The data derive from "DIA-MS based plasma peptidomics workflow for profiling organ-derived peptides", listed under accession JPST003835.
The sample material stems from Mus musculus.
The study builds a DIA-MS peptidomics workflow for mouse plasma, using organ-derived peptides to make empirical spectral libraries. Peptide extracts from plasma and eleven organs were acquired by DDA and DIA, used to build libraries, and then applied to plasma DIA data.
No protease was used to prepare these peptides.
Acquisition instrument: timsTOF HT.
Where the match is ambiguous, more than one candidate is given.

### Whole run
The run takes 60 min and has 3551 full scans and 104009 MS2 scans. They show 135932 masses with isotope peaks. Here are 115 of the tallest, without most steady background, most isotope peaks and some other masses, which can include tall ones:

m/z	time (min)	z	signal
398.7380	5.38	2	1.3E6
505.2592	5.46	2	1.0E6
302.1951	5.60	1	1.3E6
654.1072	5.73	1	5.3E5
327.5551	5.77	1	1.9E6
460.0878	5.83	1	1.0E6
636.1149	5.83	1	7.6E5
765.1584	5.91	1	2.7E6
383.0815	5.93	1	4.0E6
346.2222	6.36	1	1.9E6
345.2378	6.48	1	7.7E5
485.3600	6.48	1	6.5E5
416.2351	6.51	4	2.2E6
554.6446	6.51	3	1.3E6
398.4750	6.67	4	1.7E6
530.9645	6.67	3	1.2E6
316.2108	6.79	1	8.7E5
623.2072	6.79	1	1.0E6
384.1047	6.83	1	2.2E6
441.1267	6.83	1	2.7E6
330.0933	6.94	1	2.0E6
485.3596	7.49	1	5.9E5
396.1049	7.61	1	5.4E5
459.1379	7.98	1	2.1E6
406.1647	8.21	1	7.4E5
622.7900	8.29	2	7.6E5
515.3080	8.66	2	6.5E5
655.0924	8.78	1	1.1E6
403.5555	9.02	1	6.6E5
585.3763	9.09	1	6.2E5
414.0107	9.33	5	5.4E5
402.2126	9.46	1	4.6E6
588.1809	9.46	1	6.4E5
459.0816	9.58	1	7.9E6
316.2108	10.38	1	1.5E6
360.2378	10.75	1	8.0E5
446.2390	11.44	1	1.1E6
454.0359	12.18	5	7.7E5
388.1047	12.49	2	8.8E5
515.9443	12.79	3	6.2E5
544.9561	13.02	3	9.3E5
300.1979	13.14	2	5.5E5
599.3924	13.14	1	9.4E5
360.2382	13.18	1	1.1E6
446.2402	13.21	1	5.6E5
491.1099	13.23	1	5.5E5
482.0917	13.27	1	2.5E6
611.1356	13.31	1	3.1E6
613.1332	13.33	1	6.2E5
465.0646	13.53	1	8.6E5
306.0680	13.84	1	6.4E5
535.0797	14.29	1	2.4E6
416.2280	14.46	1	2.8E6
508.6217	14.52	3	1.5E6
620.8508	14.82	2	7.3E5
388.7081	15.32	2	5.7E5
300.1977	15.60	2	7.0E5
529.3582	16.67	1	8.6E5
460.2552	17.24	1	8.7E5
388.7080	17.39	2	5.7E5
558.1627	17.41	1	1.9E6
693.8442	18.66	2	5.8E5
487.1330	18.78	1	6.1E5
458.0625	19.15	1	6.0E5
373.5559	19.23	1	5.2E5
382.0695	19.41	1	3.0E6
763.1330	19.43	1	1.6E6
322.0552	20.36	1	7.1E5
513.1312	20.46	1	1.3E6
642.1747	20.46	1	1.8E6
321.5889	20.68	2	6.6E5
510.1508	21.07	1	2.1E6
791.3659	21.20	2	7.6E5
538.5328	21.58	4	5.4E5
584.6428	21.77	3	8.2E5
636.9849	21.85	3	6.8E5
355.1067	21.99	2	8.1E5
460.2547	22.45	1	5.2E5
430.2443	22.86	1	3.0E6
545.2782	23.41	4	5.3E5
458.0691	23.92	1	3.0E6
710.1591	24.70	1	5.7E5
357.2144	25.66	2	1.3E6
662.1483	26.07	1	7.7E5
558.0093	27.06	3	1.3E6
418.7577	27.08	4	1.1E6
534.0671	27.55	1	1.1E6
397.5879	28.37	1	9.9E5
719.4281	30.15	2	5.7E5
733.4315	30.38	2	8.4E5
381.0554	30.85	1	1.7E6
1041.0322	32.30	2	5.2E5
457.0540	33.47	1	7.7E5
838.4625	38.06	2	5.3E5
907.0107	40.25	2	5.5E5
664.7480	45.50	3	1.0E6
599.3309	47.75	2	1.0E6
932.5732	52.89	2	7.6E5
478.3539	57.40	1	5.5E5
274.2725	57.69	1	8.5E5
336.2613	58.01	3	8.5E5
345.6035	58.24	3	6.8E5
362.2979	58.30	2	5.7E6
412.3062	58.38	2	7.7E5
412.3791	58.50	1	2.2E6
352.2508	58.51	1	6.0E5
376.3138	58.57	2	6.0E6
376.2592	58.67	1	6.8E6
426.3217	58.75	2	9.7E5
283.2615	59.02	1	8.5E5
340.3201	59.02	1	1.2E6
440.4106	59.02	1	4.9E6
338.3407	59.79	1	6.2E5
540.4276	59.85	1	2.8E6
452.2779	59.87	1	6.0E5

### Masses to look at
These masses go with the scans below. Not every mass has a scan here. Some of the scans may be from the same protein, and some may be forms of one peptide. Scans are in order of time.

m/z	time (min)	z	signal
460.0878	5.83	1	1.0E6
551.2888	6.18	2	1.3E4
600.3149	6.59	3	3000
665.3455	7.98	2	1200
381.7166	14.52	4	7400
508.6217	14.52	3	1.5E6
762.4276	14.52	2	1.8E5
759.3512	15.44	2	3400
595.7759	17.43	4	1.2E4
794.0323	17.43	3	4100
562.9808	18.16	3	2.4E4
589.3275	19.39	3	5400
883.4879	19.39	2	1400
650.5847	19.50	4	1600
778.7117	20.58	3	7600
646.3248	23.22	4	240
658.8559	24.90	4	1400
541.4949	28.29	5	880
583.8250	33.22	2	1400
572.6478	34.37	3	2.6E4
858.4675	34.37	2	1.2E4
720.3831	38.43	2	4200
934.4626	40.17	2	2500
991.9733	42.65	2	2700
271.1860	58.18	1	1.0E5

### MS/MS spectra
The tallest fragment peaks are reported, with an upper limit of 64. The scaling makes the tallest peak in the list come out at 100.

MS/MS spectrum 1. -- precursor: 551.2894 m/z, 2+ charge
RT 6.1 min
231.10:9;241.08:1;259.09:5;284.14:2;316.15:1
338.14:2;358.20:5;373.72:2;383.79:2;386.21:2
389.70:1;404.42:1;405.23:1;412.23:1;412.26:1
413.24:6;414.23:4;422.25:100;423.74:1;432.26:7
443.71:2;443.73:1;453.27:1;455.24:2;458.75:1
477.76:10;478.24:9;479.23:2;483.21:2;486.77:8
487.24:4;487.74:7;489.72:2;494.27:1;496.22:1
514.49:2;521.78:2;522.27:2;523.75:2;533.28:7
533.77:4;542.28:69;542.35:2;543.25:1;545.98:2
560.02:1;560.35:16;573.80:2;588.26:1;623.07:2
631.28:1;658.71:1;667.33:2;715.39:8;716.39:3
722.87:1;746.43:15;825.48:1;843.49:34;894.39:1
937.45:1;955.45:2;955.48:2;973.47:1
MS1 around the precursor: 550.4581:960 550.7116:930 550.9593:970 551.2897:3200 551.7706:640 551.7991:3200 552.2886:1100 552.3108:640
Possible peptides:
* EEPWKREK, 0.99
Labelled peaks: [(432.26, "y3"), (560.35, "y4"), (746.43, "y5"), (373.72, "y5++"), (843.49, "y6"), (422.25, "y6++"), (486.77, "y7++"), (259.09, "b2"), (478.24, "b7++"), (542.35, "y4-H2O"), (825.48, "y6-H2O"), (413.24, "y6-H2O++"), (477.76, "y7-H2O++"), (338.14, "b3-H2O"), (937.45, "b7-H2O"), (231.10, "a2"), (542.28, "precursor-H2O++"), (284.14, "PW internal"), (412.23, "PWK internal")]

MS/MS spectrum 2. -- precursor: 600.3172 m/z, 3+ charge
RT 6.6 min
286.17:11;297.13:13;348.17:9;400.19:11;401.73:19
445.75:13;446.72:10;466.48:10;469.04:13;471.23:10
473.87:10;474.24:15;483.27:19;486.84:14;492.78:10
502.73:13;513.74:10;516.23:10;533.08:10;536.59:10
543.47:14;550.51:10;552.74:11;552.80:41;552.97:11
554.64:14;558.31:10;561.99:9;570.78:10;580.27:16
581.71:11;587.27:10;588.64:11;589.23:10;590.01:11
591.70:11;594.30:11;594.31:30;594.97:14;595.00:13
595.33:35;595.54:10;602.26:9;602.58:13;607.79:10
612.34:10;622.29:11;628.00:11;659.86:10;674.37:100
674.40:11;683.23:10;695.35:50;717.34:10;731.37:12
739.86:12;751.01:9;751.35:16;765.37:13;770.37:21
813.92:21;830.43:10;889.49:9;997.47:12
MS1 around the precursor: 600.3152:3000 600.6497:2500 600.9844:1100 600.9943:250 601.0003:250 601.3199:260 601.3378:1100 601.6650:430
Possible peptides:
* AGRPTPDSQSKPSETLK, 0.90
Labelled peaks: [(674.37, "y6"), (401.73, "y7++"), (889.49, "y8"), (552.80, "y10++"), (483.27, "b5"), (695.35, "b7"), (348.17, "b7++"), (997.47, "b10"), (770.37, "b15++"), (446.72, "b9-H2O++"), (594.31, "precursor-H2O+++")]

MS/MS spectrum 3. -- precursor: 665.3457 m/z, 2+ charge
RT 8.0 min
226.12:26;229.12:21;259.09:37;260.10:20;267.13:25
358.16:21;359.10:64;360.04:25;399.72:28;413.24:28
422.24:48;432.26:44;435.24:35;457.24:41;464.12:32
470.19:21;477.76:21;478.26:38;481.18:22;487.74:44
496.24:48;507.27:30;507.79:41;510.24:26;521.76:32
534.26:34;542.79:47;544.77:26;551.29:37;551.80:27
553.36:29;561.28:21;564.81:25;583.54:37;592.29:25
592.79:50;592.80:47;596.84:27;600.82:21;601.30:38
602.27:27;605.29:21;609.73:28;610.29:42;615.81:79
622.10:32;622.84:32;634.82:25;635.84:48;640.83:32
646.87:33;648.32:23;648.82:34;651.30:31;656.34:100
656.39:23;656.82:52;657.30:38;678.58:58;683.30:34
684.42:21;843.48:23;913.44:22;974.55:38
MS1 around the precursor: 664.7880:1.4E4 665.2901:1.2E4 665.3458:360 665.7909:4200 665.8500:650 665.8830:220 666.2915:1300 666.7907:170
Against scan 1, this peptide measures about 228.11 Da heavier. Recurring here: that scan's y3, y6 and y6++. Shifted by that mass, divided by the ion's charge: scan 1's b7++ to 592.29 (b9++ here).
Possible peptides:
* VEEEPWKREK, 0.90
Labelled peaks: [(432.26, "y3"), (843.48, "y6"), (422.24, "y6++"), (551.29, "y8++"), (615.81, "y9++"), (229.12, "b2"), (358.16, "b3"), (592.29, "b9++"), (413.24, "y6-H2O++"), (477.76, "y7-H2O++"), (478.26, "y7-NH3++"), (656.34, "precursor-H2O++"), (656.82, "precursor-NH3++")]

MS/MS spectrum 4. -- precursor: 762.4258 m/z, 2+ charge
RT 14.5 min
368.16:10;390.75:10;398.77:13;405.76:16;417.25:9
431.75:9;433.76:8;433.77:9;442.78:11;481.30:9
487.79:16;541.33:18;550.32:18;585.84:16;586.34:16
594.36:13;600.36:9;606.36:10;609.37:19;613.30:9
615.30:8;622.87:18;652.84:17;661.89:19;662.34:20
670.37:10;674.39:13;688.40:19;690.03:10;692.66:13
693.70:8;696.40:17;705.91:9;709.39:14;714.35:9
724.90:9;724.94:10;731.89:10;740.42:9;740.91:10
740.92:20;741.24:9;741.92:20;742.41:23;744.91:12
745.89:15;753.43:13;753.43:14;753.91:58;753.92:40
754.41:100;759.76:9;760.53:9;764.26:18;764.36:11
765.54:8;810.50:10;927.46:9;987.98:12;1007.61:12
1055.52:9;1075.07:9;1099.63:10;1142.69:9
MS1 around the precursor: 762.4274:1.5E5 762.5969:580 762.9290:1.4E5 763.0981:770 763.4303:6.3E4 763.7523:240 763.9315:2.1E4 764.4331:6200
Possible peptides:
* ALKRQGRTLYGFGG, 0.99
Labelled peaks: [(613.30, "y6"), (714.35, "y7"), (927.46, "y9"), (1055.52, "y10"), (670.37, "y12++"), (810.50, "b7"), (405.76, "b7++"), (594.36, "b10++"), (622.87, "b11++"), (696.40, "b12++"), (724.90, "b13++"), (1007.61, "b9-NH3"), (585.84, "b10-NH3++"), (753.43, "precursor-H2O++"), (753.91, "precursor-NH3++"), (368.16, "YGF internal"), (586.34, "b10-NH3++ iso1"), (754.41, "precursor-NH3++ iso1")]

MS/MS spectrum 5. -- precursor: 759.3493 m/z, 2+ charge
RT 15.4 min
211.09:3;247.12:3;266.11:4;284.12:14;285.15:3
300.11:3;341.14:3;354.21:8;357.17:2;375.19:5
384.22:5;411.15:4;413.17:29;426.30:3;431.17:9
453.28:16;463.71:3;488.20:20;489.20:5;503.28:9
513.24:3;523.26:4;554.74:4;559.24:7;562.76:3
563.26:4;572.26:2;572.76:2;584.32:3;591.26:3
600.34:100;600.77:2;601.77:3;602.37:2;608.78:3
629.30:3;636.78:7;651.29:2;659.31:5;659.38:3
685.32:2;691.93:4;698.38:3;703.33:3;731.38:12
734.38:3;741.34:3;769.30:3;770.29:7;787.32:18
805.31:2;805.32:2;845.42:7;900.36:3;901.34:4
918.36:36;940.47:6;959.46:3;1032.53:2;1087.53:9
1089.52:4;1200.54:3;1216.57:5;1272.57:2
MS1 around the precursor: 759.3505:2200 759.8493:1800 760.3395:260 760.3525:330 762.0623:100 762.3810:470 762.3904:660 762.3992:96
Possible peptides:
* (+42.01)-ASTEGANNMPKQVE, 0.99
Labelled peaks: [(247.12, "y2"), (375.19, "y3"), (503.28, "y4"), (600.34, "y5"), (731.38, "y6"), (845.42, "y7"), (959.46, "y8"), (1087.53, "y10"), (1216.57, "y11"), (608.78, "y11++"), (659.31, "y12++"), (431.17, "b4"), (488.20, "b5"), (559.24, "b6"), (787.32, "b8"), (918.36, "b9"), (572.26, "b11++"), (357.17, "y3-H2O"), (284.12, "b3-H2O"), (413.17, "b4-H2O"), (769.30, "b8-H2O"), (770.29, "b8-NH3"), (900.36, "b9-H2O"), (901.34, "b9-NH3"), (354.21, "PKQ internal"), (453.28, "PKQV internal")]

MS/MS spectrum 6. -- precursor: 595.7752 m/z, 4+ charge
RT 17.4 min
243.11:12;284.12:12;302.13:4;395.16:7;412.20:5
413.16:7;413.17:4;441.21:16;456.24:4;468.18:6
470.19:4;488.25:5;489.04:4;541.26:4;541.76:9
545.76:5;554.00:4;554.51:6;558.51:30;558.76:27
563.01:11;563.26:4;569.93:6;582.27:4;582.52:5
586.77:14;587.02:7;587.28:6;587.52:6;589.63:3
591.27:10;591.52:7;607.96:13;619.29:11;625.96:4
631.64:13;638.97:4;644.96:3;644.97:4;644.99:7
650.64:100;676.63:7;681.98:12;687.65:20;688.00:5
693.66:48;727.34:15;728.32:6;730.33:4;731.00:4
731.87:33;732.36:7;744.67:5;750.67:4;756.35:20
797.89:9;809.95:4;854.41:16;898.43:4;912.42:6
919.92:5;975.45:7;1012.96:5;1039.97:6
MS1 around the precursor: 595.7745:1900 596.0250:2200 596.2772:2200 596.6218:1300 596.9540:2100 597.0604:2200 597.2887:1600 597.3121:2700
Possible peptides:
* (+42.01)-ASTEGANNMPKQVEVRMHDSH, 0.99
Labelled peaks: [(243.11, "y2"), (441.21, "y7++"), (619.29, "y10++"), (731.87, "y12++"), (488.25, "y12+++"), (854.41, "y14++"), (569.93, "y14+++"), (607.96, "y15+++"), (631.64, "y16+++"), (975.45, "y17++"), (650.64, "y17+++"), (1039.97, "y18++"), (693.66, "y18+++"), (727.34, "y19+++"), (545.76, "y19++++"), (756.35, "y20+++"), (302.13, "b3"), (284.12, "b3-H2O"), (413.16, "b4-H2O"), (470.19, "b5-H2O"), (591.27, "precursor-H2O++++"), (591.52, "precursor-NH3++++")]

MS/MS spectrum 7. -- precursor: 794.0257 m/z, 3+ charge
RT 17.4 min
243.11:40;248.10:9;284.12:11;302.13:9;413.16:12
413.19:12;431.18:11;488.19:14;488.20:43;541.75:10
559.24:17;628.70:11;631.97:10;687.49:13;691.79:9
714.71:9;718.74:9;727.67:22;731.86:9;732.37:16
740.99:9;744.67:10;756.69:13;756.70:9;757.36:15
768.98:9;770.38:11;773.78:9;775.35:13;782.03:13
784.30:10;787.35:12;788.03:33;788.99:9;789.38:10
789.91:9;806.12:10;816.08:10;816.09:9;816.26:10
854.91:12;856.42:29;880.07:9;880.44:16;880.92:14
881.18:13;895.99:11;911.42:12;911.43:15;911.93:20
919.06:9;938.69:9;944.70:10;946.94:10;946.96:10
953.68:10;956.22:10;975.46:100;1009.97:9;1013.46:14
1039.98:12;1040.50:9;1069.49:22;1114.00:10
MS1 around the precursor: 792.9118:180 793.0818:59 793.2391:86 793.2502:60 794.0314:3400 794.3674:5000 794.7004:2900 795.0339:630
Same neutral mass as scan 6, at another charge and at about the same time. Recurring here: scan 6's b3, y2, y12++, y17++ and y18++.
Possible peptides:
* (+42.01)-ASTEGANNMPKQVEVRMHDSH, 0.90
Labelled peaks: [(243.11, "y2"), (248.10, "y4++"), (731.86, "y12++"), (911.43, "y15++"), (946.94, "y16++"), (975.46, "y17++"), (1039.98, "y18++"), (302.13, "b3"), (431.18, "b4"), (488.19, "b5"), (559.24, "b6"), (1069.49, "b19++"), (284.12, "b3-H2O"), (413.16, "b4-H2O"), (788.03, "precursor-H2O+++"), (911.93, "y15++ iso1")]

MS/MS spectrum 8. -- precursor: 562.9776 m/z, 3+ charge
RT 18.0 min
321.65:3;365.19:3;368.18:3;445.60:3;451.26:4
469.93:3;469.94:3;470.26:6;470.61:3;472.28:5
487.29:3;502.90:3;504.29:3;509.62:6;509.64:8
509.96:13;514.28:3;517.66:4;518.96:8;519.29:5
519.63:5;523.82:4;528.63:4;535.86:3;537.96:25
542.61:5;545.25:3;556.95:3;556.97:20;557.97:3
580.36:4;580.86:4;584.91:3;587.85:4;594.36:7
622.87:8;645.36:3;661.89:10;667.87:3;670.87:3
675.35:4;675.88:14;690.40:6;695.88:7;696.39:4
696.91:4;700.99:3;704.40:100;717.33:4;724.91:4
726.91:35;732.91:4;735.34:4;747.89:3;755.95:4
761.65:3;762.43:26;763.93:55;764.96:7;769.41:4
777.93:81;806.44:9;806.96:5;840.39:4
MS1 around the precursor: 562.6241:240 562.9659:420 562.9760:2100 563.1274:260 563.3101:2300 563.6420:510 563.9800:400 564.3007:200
Relative to scan 4, this peptide measures about 163.07 Da heavier. Shifted by that mass, divided by the ion's charge: scan 4's b7++ to 487.29 (b8++ here), b10++ to 675.88 (b11++ here), b11++ to 704.40 (b12++ here), b12++ to 777.93 (b13++ here), b13++ to 806.44 (b14++ here).
Possible peptides:
* YALKRQGRTLYGFGG, 0.99
Labelled peaks: [(726.91, "y13++"), (762.43, "y14++"), (487.29, "b8++"), (594.36, "b10++"), (675.88, "b11++"), (704.40, "b12++"), (777.93, "b13++"), (806.44, "b14++"), (695.88, "b12-NH3++"), (769.41, "b13-NH3++"), (556.97, "precursor-H2O+++")]

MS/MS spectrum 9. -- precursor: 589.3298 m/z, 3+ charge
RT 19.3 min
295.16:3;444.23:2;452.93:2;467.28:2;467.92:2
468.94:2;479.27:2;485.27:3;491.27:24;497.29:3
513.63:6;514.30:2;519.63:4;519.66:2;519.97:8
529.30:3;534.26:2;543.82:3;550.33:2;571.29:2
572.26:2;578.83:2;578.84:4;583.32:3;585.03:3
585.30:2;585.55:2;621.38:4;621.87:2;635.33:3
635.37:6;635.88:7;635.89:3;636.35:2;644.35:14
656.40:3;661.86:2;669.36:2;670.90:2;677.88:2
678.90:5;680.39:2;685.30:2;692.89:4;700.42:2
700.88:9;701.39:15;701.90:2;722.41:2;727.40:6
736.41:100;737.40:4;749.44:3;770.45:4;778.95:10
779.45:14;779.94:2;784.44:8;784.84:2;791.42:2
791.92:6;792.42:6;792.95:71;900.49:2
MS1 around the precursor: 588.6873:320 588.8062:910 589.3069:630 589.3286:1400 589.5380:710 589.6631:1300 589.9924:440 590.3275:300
Possible peptides:
* ALMQKARKTAGLSDLY, 0.99
Labelled peaks: [(295.16, "y2"), (661.86, "y12++"), (791.42, "y14++"), (444.23, "b4"), (550.33, "b10++"), (578.84, "b11++"), (635.37, "b12++"), (678.90, "b13++"), (736.41, "b14++"), (792.95, "b15++"), (727.40, "b14-H2O++"), (784.44, "b15-NH3++"), (583.32, "precursor-H2O+++"), (635.88, "b12++ iso1")]

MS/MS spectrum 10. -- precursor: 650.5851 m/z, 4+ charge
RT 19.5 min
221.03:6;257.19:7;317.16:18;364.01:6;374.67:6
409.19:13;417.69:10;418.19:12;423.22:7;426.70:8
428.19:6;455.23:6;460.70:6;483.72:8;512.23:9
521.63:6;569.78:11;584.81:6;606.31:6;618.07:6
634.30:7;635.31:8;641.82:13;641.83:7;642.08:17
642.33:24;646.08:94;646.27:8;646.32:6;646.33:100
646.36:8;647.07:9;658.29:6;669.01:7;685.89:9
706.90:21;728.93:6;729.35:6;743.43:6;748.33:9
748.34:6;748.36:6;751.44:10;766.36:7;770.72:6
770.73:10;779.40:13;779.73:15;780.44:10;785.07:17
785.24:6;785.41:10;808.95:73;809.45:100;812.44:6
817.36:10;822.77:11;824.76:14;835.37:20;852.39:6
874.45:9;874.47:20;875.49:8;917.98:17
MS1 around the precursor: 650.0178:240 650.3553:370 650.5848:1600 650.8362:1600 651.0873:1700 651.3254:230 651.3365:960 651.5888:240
Possible peptides:
* QPRGPDNSMGFGAERKIRQAGVID, 0.90
Labelled peaks: [(706.90, "y13++"), (780.44, "y14++"), (808.95, "y15++"), (874.47, "y16++"), (917.98, "y17++"), (852.39, "b8"), (426.70, "b8++"), (658.29, "b13++"), (785.07, "b22+++"), (822.77, "b23+++"), (634.30, "b6-NH3"), (317.16, "b6-H2O++"), (748.34, "b7-NH3"), (374.67, "b7-NH3++"), (835.37, "b8-NH3"), (417.69, "b8-H2O++"), (418.19, "b8-NH3++"), (512.23, "b10-NH3++"), (646.08, "precursor-H2O++++"), (646.33, "precursor-NH3++++"), (809.45, "y15++ iso1")]

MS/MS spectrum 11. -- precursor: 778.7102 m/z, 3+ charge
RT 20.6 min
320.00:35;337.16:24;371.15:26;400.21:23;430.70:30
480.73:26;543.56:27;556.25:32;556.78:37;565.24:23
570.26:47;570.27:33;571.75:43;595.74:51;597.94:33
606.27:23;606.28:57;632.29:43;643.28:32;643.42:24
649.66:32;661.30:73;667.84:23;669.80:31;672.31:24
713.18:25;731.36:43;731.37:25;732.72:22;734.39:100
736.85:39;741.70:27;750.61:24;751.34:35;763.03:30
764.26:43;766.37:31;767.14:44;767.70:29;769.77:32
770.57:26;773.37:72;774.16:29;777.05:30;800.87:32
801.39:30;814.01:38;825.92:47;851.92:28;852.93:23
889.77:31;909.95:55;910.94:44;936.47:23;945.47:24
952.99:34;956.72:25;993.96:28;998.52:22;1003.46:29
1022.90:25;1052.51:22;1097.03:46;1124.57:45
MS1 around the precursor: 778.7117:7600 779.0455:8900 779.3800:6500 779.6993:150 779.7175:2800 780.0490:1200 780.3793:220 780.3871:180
Possible peptides:
* (+42.01)-TSTGKDGGGAQHAQYVGPYRLE, 0.90
Labelled peaks: [(734.39, "y6"), (1124.57, "y9"), (766.37, "y13++"), (851.92, "y16++"), (1052.51, "y20++"), (632.29, "b6"), (570.26, "b12++"), (669.80, "b14++"), (751.34, "b15++"), (800.87, "b16++"), (400.21, "y3-NH3"), (661.30, "b14-NH3++")]

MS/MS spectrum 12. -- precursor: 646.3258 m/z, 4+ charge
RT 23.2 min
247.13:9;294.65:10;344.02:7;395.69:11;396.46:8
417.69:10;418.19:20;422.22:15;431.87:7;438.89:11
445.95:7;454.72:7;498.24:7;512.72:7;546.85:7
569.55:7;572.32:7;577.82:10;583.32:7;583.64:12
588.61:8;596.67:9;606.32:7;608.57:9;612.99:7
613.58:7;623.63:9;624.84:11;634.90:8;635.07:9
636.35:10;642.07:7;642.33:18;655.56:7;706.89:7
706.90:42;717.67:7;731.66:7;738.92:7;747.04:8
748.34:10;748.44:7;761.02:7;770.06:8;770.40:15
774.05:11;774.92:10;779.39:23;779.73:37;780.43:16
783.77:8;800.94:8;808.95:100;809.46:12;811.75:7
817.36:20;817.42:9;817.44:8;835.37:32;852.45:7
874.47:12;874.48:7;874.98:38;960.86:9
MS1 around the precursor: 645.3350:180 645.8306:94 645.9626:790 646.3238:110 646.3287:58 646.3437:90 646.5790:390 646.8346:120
Against scan 10, this peptide measures about 17.04 Da lighter. Recurring here: that scan's y13++, y15++ and y16++. Moved by the same mass, divided by the ion's charge: that scan's b8 to 835.37, b8++ to 418.19, b22+++ to 779.39.
Possible peptides:
* (-17.03)-QPRGPDNSMGFGAERKIRQAGVID, 0.90
Labelled peaks: [(247.13, "y2"), (706.90, "y13++"), (808.95, "y15++"), (874.47, "y16++"), (583.32, "y16+++"), (422.22, "b4"), (748.34, "b7"), (835.37, "b8"), (418.19, "b8++"), (779.39, "b22+++"), (817.36, "b8-H2O"), (642.07, "precursor-NH3++++"), (583.64, "y16+++ iso1"), (779.73, "b22+++ iso1")]

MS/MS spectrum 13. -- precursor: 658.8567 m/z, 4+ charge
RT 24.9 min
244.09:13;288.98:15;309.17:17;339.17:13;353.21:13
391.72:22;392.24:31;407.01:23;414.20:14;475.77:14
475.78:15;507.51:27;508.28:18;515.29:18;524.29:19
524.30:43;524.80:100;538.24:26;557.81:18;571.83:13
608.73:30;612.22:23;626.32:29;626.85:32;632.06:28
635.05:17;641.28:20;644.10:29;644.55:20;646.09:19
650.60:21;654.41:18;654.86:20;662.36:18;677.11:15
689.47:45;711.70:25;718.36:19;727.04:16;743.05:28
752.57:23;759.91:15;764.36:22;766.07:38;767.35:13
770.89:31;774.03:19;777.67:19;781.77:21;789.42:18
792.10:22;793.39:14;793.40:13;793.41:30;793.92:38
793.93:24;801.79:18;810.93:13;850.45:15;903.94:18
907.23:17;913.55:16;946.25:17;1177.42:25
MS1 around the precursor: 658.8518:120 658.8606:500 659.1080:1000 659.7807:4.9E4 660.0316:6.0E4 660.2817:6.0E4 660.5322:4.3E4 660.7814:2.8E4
Possible peptides:
* (+42.01)-SLKIQTSNVTNKNDPKSINSRVF, 0.60
Labelled peaks: [(475.77, "y8++"), (524.30, "y9++"), (759.91, "y13++"), (557.81, "b10++"), (793.41, "b14++"), (515.29, "y9-H2O++"), (391.72, "b7-H2O++"), (793.92, "b14++ iso1")]

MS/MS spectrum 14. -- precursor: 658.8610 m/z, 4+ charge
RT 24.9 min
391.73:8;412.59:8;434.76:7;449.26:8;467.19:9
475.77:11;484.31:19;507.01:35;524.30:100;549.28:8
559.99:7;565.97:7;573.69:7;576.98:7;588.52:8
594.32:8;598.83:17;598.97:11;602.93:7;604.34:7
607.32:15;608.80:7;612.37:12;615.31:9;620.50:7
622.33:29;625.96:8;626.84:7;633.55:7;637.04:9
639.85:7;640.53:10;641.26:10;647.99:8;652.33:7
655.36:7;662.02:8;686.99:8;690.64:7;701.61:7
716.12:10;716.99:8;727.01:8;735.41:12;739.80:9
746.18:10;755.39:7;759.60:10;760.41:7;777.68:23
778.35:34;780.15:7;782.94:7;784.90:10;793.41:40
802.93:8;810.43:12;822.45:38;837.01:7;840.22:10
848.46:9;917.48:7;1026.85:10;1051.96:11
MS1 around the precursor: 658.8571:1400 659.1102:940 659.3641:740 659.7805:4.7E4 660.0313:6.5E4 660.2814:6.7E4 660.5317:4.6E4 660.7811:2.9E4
Possible peptides:
* (+42.01)-SLKIQTSNVTNKNDPKSINSRVF, 0.90
Labelled peaks: [(622.33, "y5"), (735.41, "y6"), (822.45, "y7"), (475.77, "y8++"), (524.30, "y9++"), (810.43, "y14++"), (484.31, "b4"), (612.37, "b5"), (793.41, "b14++"), (391.73, "b7-H2O++"), (784.90, "b14-NH3++")]

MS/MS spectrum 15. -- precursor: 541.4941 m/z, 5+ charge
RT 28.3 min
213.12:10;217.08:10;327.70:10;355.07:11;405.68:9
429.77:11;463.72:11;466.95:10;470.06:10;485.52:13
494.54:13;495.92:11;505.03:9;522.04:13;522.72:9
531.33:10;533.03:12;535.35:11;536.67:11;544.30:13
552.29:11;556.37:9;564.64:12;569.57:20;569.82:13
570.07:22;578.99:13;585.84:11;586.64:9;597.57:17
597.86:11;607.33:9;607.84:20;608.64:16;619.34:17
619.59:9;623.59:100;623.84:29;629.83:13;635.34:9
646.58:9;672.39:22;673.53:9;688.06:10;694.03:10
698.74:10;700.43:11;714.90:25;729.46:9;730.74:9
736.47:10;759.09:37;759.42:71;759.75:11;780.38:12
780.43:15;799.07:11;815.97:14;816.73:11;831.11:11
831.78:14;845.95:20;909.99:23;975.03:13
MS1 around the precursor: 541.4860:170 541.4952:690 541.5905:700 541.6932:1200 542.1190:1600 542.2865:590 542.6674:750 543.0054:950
Possible peptides:
* (+42.01)-AVSESQLKKMMSKYKYRDLTVR, 0.90
Labelled peaks: [(607.33, "y9++"), (714.90, "y11++"), (780.43, "y12++"), (845.95, "y13++"), (909.99, "y14++"), (759.09, "y18+++"), (831.11, "y20+++"), (213.12, "b2"), (759.42, "y18+++ iso1")]

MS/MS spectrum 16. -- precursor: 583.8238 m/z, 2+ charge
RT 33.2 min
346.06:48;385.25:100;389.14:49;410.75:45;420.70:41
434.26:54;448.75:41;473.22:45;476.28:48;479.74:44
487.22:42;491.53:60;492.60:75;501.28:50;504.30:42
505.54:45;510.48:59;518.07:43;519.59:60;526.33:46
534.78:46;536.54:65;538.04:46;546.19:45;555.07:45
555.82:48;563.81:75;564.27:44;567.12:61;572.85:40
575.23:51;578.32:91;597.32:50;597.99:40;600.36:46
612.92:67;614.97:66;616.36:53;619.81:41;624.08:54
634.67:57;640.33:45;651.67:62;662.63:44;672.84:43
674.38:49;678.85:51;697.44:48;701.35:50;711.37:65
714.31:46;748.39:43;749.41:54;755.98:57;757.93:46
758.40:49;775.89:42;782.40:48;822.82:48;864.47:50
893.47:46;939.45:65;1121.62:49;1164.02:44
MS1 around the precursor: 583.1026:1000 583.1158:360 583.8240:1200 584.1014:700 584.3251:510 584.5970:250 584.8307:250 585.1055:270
Possible peptides: unknown

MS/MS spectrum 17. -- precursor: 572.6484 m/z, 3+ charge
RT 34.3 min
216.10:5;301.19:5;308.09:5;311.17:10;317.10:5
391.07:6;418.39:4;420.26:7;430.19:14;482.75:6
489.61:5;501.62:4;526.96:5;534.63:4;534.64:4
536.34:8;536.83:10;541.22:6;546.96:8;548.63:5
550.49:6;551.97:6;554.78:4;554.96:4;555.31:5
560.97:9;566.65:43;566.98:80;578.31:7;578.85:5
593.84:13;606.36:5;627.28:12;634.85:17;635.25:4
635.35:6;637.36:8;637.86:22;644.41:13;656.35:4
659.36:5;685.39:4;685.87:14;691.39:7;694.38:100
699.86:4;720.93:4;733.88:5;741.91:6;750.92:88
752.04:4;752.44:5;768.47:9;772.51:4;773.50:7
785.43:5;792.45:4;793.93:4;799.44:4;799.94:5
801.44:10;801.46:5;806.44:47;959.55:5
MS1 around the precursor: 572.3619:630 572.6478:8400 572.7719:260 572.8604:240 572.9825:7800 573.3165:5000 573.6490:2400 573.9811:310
Possible peptides:
* NTLNSDLADKARALLT, 0.99
Labelled peaks: [(644.41, "y6"), (772.51, "y7"), (536.34, "y10++"), (593.84, "y11++"), (637.36, "y12++"), (694.38, "y13++"), (750.92, "y14++"), (801.44, "y15++"), (534.63, "y15+++"), (216.10, "b2"), (741.91, "y14-H2O++"), (792.45, "y15-H2O++"), (311.17, "b3-H2O"), (627.28, "b6-H2O"), (733.88, "b14-NH3++"), (301.19, "a3"), (566.65, "precursor-H2O+++"), (566.98, "precursor-NH3+++"), (430.19, "LNSD internal")]

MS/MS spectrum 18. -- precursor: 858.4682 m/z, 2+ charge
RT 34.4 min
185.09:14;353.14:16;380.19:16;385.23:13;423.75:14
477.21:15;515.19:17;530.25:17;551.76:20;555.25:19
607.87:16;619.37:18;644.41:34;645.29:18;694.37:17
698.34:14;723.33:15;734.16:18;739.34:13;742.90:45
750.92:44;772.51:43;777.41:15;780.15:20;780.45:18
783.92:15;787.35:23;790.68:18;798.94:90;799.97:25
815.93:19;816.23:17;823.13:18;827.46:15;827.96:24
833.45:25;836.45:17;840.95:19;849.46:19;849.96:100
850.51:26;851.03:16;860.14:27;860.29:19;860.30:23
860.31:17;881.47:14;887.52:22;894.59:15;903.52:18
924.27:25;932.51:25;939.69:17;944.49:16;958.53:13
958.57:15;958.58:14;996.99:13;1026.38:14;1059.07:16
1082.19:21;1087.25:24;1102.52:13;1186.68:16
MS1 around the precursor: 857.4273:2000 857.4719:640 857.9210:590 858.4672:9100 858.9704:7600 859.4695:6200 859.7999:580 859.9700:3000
Same neutral mass as scan 17, at another charge and at about the same time. Shared peaks include that scan's y6, y7, y13++ and y14++.
Possible peptides:
* NTLNSDLADKARALLT, 0.99
Labelled peaks: [(644.41, "y6"), (772.51, "y7"), (887.52, "y8"), (958.57, "y9"), (1186.68, "y11"), (694.37, "y13++"), (750.92, "y14++"), (530.25, "b5"), (645.29, "b6"), (798.94, "b15++"), (849.46, "precursor-H2O++"), (849.96, "precursor-NH3++")]

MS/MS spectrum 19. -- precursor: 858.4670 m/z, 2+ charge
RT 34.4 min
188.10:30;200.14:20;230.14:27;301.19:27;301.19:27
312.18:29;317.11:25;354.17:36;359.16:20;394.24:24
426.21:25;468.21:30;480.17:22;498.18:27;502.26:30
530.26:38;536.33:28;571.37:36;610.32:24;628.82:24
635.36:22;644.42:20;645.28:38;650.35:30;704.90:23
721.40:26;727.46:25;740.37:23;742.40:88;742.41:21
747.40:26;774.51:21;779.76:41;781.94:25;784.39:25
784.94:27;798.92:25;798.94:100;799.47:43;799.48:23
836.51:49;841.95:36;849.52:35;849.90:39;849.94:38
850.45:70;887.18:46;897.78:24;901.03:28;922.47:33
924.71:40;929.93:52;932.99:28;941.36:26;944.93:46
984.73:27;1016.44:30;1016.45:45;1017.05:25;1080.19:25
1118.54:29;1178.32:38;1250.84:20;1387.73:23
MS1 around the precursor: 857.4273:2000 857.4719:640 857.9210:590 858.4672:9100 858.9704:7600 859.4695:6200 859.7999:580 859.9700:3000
The same precursor as scan 18 and at about the same time. Recurring here: scan 18's b5, b6, b15++ and y6.
Possible peptides:
* NTLNSDLADKARALLT, 0.90
Labelled peaks: [(644.42, "y6"), (536.33, "y10++"), (1387.73, "y13"), (530.26, "b5"), (645.28, "b6"), (650.35, "b12++"), (742.40, "b14++"), (798.94, "b15++"), (742.41, "y14-NH3++"), (426.21, "b4-NH3"), (740.37, "b7-H2O"), (188.10, "a2"), (301.19, "a3"), (502.26, "a5"), (849.94, "precursor-NH3++"), (850.45, "precursor-NH3++ iso1")]

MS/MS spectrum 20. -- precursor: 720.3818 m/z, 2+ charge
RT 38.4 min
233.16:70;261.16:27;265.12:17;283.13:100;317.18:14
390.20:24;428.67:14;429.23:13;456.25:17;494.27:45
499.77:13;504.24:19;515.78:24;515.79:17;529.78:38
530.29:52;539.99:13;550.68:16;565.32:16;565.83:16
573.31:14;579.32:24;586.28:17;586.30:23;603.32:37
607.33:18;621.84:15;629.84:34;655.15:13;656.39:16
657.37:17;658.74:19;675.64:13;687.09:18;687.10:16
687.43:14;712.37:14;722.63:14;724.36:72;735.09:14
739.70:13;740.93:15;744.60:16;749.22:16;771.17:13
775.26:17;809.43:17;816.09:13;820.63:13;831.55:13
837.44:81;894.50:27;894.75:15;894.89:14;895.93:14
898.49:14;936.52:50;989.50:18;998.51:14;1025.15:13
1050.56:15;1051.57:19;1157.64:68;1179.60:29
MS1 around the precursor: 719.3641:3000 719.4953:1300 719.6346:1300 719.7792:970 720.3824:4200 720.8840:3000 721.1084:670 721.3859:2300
Possible peptides:
* FLENVIRDAVTY, 0.99
Labelled peaks: [(283.13, "y2"), (724.36, "y6"), (837.44, "y7"), (936.52, "y8"), (1050.56, "y9"), (1179.60, "y10"), (261.16, "b2"), (390.20, "b3"), (504.24, "b4"), (603.32, "b5"), (494.27, "b8++"), (529.78, "b9++"), (1157.64, "b10"), (579.32, "b10++"), (629.84, "b11++"), (265.12, "y2-H2O"), (586.28, "b5-NH3"), (233.16, "a2"), (456.25, "LENV internal"), (1051.57, "y9 iso1")]

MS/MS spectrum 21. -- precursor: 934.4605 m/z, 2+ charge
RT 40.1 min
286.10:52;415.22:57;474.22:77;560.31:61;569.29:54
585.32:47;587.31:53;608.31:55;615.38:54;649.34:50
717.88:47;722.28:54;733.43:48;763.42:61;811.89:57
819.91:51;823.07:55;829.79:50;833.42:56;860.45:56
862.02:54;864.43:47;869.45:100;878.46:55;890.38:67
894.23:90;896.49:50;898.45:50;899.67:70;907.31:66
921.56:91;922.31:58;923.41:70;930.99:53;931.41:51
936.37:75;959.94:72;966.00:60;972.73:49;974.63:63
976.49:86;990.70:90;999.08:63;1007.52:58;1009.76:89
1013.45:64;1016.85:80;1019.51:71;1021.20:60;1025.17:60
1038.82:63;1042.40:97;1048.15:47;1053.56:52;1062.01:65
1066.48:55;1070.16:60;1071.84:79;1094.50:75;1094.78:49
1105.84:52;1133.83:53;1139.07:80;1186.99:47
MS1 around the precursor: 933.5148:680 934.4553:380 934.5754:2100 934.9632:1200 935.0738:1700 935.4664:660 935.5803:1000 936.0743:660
Possible peptides:
* SESIGIYVQEMAKLDAN, 0.60
Labelled peaks: [(560.31, "y5"), (474.22, "b5"), (587.31, "b6"), (286.10, "b3-H2O"), (569.29, "b6-H2O")]

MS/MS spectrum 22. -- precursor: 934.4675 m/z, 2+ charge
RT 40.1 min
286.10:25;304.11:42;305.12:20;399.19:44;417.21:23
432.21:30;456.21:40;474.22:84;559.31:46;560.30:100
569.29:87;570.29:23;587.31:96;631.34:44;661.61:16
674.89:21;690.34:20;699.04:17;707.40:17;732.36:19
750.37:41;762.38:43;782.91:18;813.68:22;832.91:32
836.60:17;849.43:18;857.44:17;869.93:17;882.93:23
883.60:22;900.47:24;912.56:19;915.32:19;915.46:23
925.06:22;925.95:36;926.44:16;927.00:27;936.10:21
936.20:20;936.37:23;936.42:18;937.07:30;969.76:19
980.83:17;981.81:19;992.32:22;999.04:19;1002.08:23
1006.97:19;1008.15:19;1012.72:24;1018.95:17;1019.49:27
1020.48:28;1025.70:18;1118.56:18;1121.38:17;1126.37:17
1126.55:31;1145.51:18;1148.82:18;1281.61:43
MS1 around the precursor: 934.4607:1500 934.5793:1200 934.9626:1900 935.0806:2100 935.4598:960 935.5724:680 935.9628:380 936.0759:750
Possible peptides:
* SESIGIYVQEMAKLDAN, 0.90
Labelled peaks: [(432.21, "y4"), (560.30, "y5"), (631.34, "y6"), (762.38, "y7"), (1019.49, "y9"), (1118.56, "y10"), (1281.61, "y11"), (782.91, "y14++"), (304.11, "b3"), (417.21, "b4"), (474.22, "b5"), (587.31, "b6"), (750.37, "b7"), (849.43, "b8"), (832.91, "b15++"), (286.10, "b3-H2O"), (399.19, "b4-H2O"), (456.21, "b5-H2O"), (569.29, "b6-H2O"), (732.36, "b7-H2O"), (559.31, "a6"), (925.95, "precursor-NH3++")]

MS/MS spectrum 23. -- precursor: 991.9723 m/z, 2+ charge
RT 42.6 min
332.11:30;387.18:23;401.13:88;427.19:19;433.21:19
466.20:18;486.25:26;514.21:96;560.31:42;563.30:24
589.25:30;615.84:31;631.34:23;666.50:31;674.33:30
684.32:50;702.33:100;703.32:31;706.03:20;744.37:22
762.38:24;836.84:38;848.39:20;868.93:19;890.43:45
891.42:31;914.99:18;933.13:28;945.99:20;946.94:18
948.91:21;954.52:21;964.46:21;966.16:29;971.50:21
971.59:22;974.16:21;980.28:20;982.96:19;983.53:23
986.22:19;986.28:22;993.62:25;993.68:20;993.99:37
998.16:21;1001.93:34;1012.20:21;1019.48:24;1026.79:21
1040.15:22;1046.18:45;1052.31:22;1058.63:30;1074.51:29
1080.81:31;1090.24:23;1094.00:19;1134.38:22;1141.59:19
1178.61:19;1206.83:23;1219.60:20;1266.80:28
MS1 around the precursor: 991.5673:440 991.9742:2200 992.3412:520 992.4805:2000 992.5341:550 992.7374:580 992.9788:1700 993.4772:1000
Against scan 22, this peptide measures about 115.01 Da heavier. The peaks in common include that scan's y5, y6, y7 and y9. Shifted by that mass, divided by the ion's charge: scan 22's b6 to 702.33 (b7 here), b15++ to 890.43 (b16++ here).
Possible peptides:
* DSESIGIYVQEMAKLDAN, 0.99
Labelled peaks: [(560.31, "y5"), (631.34, "y6"), (762.38, "y7"), (891.42, "y8"), (1019.48, "y9"), (332.11, "b3"), (589.25, "b6"), (702.33, "b7"), (964.46, "b9"), (890.43, "b16++"), (744.37, "y7-H2O"), (401.13, "b4-H2O"), (514.21, "b5-H2O"), (684.32, "b7-H2O"), (1074.51, "b10-H2O"), (674.33, "a7"), (982.96, "precursor-H2O++")]

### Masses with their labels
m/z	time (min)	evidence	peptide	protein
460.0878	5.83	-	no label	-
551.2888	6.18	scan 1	EEPWKREK	Slc1a2
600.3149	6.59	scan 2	AGRPTPDSQSKPSETLK	Synj1
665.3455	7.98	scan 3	VEEEPWKREK	Slc1a2
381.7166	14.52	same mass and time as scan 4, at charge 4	ALKRQGRTLYGFGG	H4c1
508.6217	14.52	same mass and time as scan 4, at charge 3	ALKRQGRTLYGFGG	H4c1
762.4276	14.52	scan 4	ALKRQGRTLYGFGG	H4c1
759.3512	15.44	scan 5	(+42.01)-ASTEGANNMPKQVE	Slc1a2
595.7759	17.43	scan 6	(+42.01)-ASTEGANNMPKQVEVRMHDSH	Slc1a2
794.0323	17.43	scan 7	(+42.01)-ASTEGANNMPKQVEVRMHDSH	Slc1a2
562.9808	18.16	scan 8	YALKRQGRTLYGFGG	H4c1
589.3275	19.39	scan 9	ALMQKARKTAGLSDLY	Tsg101
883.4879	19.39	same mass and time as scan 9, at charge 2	ALMQKARKTAGLSDLY	Tsg101
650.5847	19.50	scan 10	QPRGPDNSMGFGAERKIRQAGVID	Csde1
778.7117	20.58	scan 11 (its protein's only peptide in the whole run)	(+42.01)-TSTGKDGGGAQHAQYVGPYRLE	Brsk2 (rests on one peptide)
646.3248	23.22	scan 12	(-17.03)-QPRGPDNSMGFGAERKIRQAGVID	Csde1
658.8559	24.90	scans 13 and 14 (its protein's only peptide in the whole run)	(+42.01)-SLKIQTSNVTNKNDPKSINSRVF	Raly (rests on one peptide)
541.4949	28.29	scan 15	(+42.01)-AVSESQLKKMMSKYKYRDLTVR	Tsg101
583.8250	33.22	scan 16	no label	-
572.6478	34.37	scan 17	NTLNSDLADKARALLT	Synj1
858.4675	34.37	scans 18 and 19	NTLNSDLADKARALLT	Synj1
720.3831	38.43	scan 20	FLENVIRDAVTY	H4c1
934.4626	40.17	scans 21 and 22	SESIGIYVQEMAKLDAN	Macroh2a1
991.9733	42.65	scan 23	DSESIGIYVQEMAKLDAN	Macroh2a1
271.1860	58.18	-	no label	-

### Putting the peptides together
- Scans 1, 3, 5, 6 and 7: 4 peptides of Excitatory amino acid transporter 2 (Slc1a2, P43006). These scans cover residues 2-22 and 563-572 of its 572 residues.
- Scans 2, 17, 18 and 19: 2 peptides of Synaptojanin-1 (Synj1, Q8CHC4). These scans cover residues 483-498 and 1213-1229 of its 1574 residues.
- Scans 4, 8 and 20: 3 peptides of Histone H4 (H4c1, P62806). These scans cover residues 62-73 and 89-103 of its 103 residues.
- Scans 9 and 15: 2 peptides of Tumor susceptibility gene 101 protein (Tsg101, Q61187). These scans cover residues 2-23 and 376-391 of its 391 residues.
- Scans 22 and 23: 2 peptides of Core histone macro-H2A.1 (Macroh2a1, Q9QZQ8). These scans cover residues 352-369 of its 369 residues. Scan 21 may belong here too.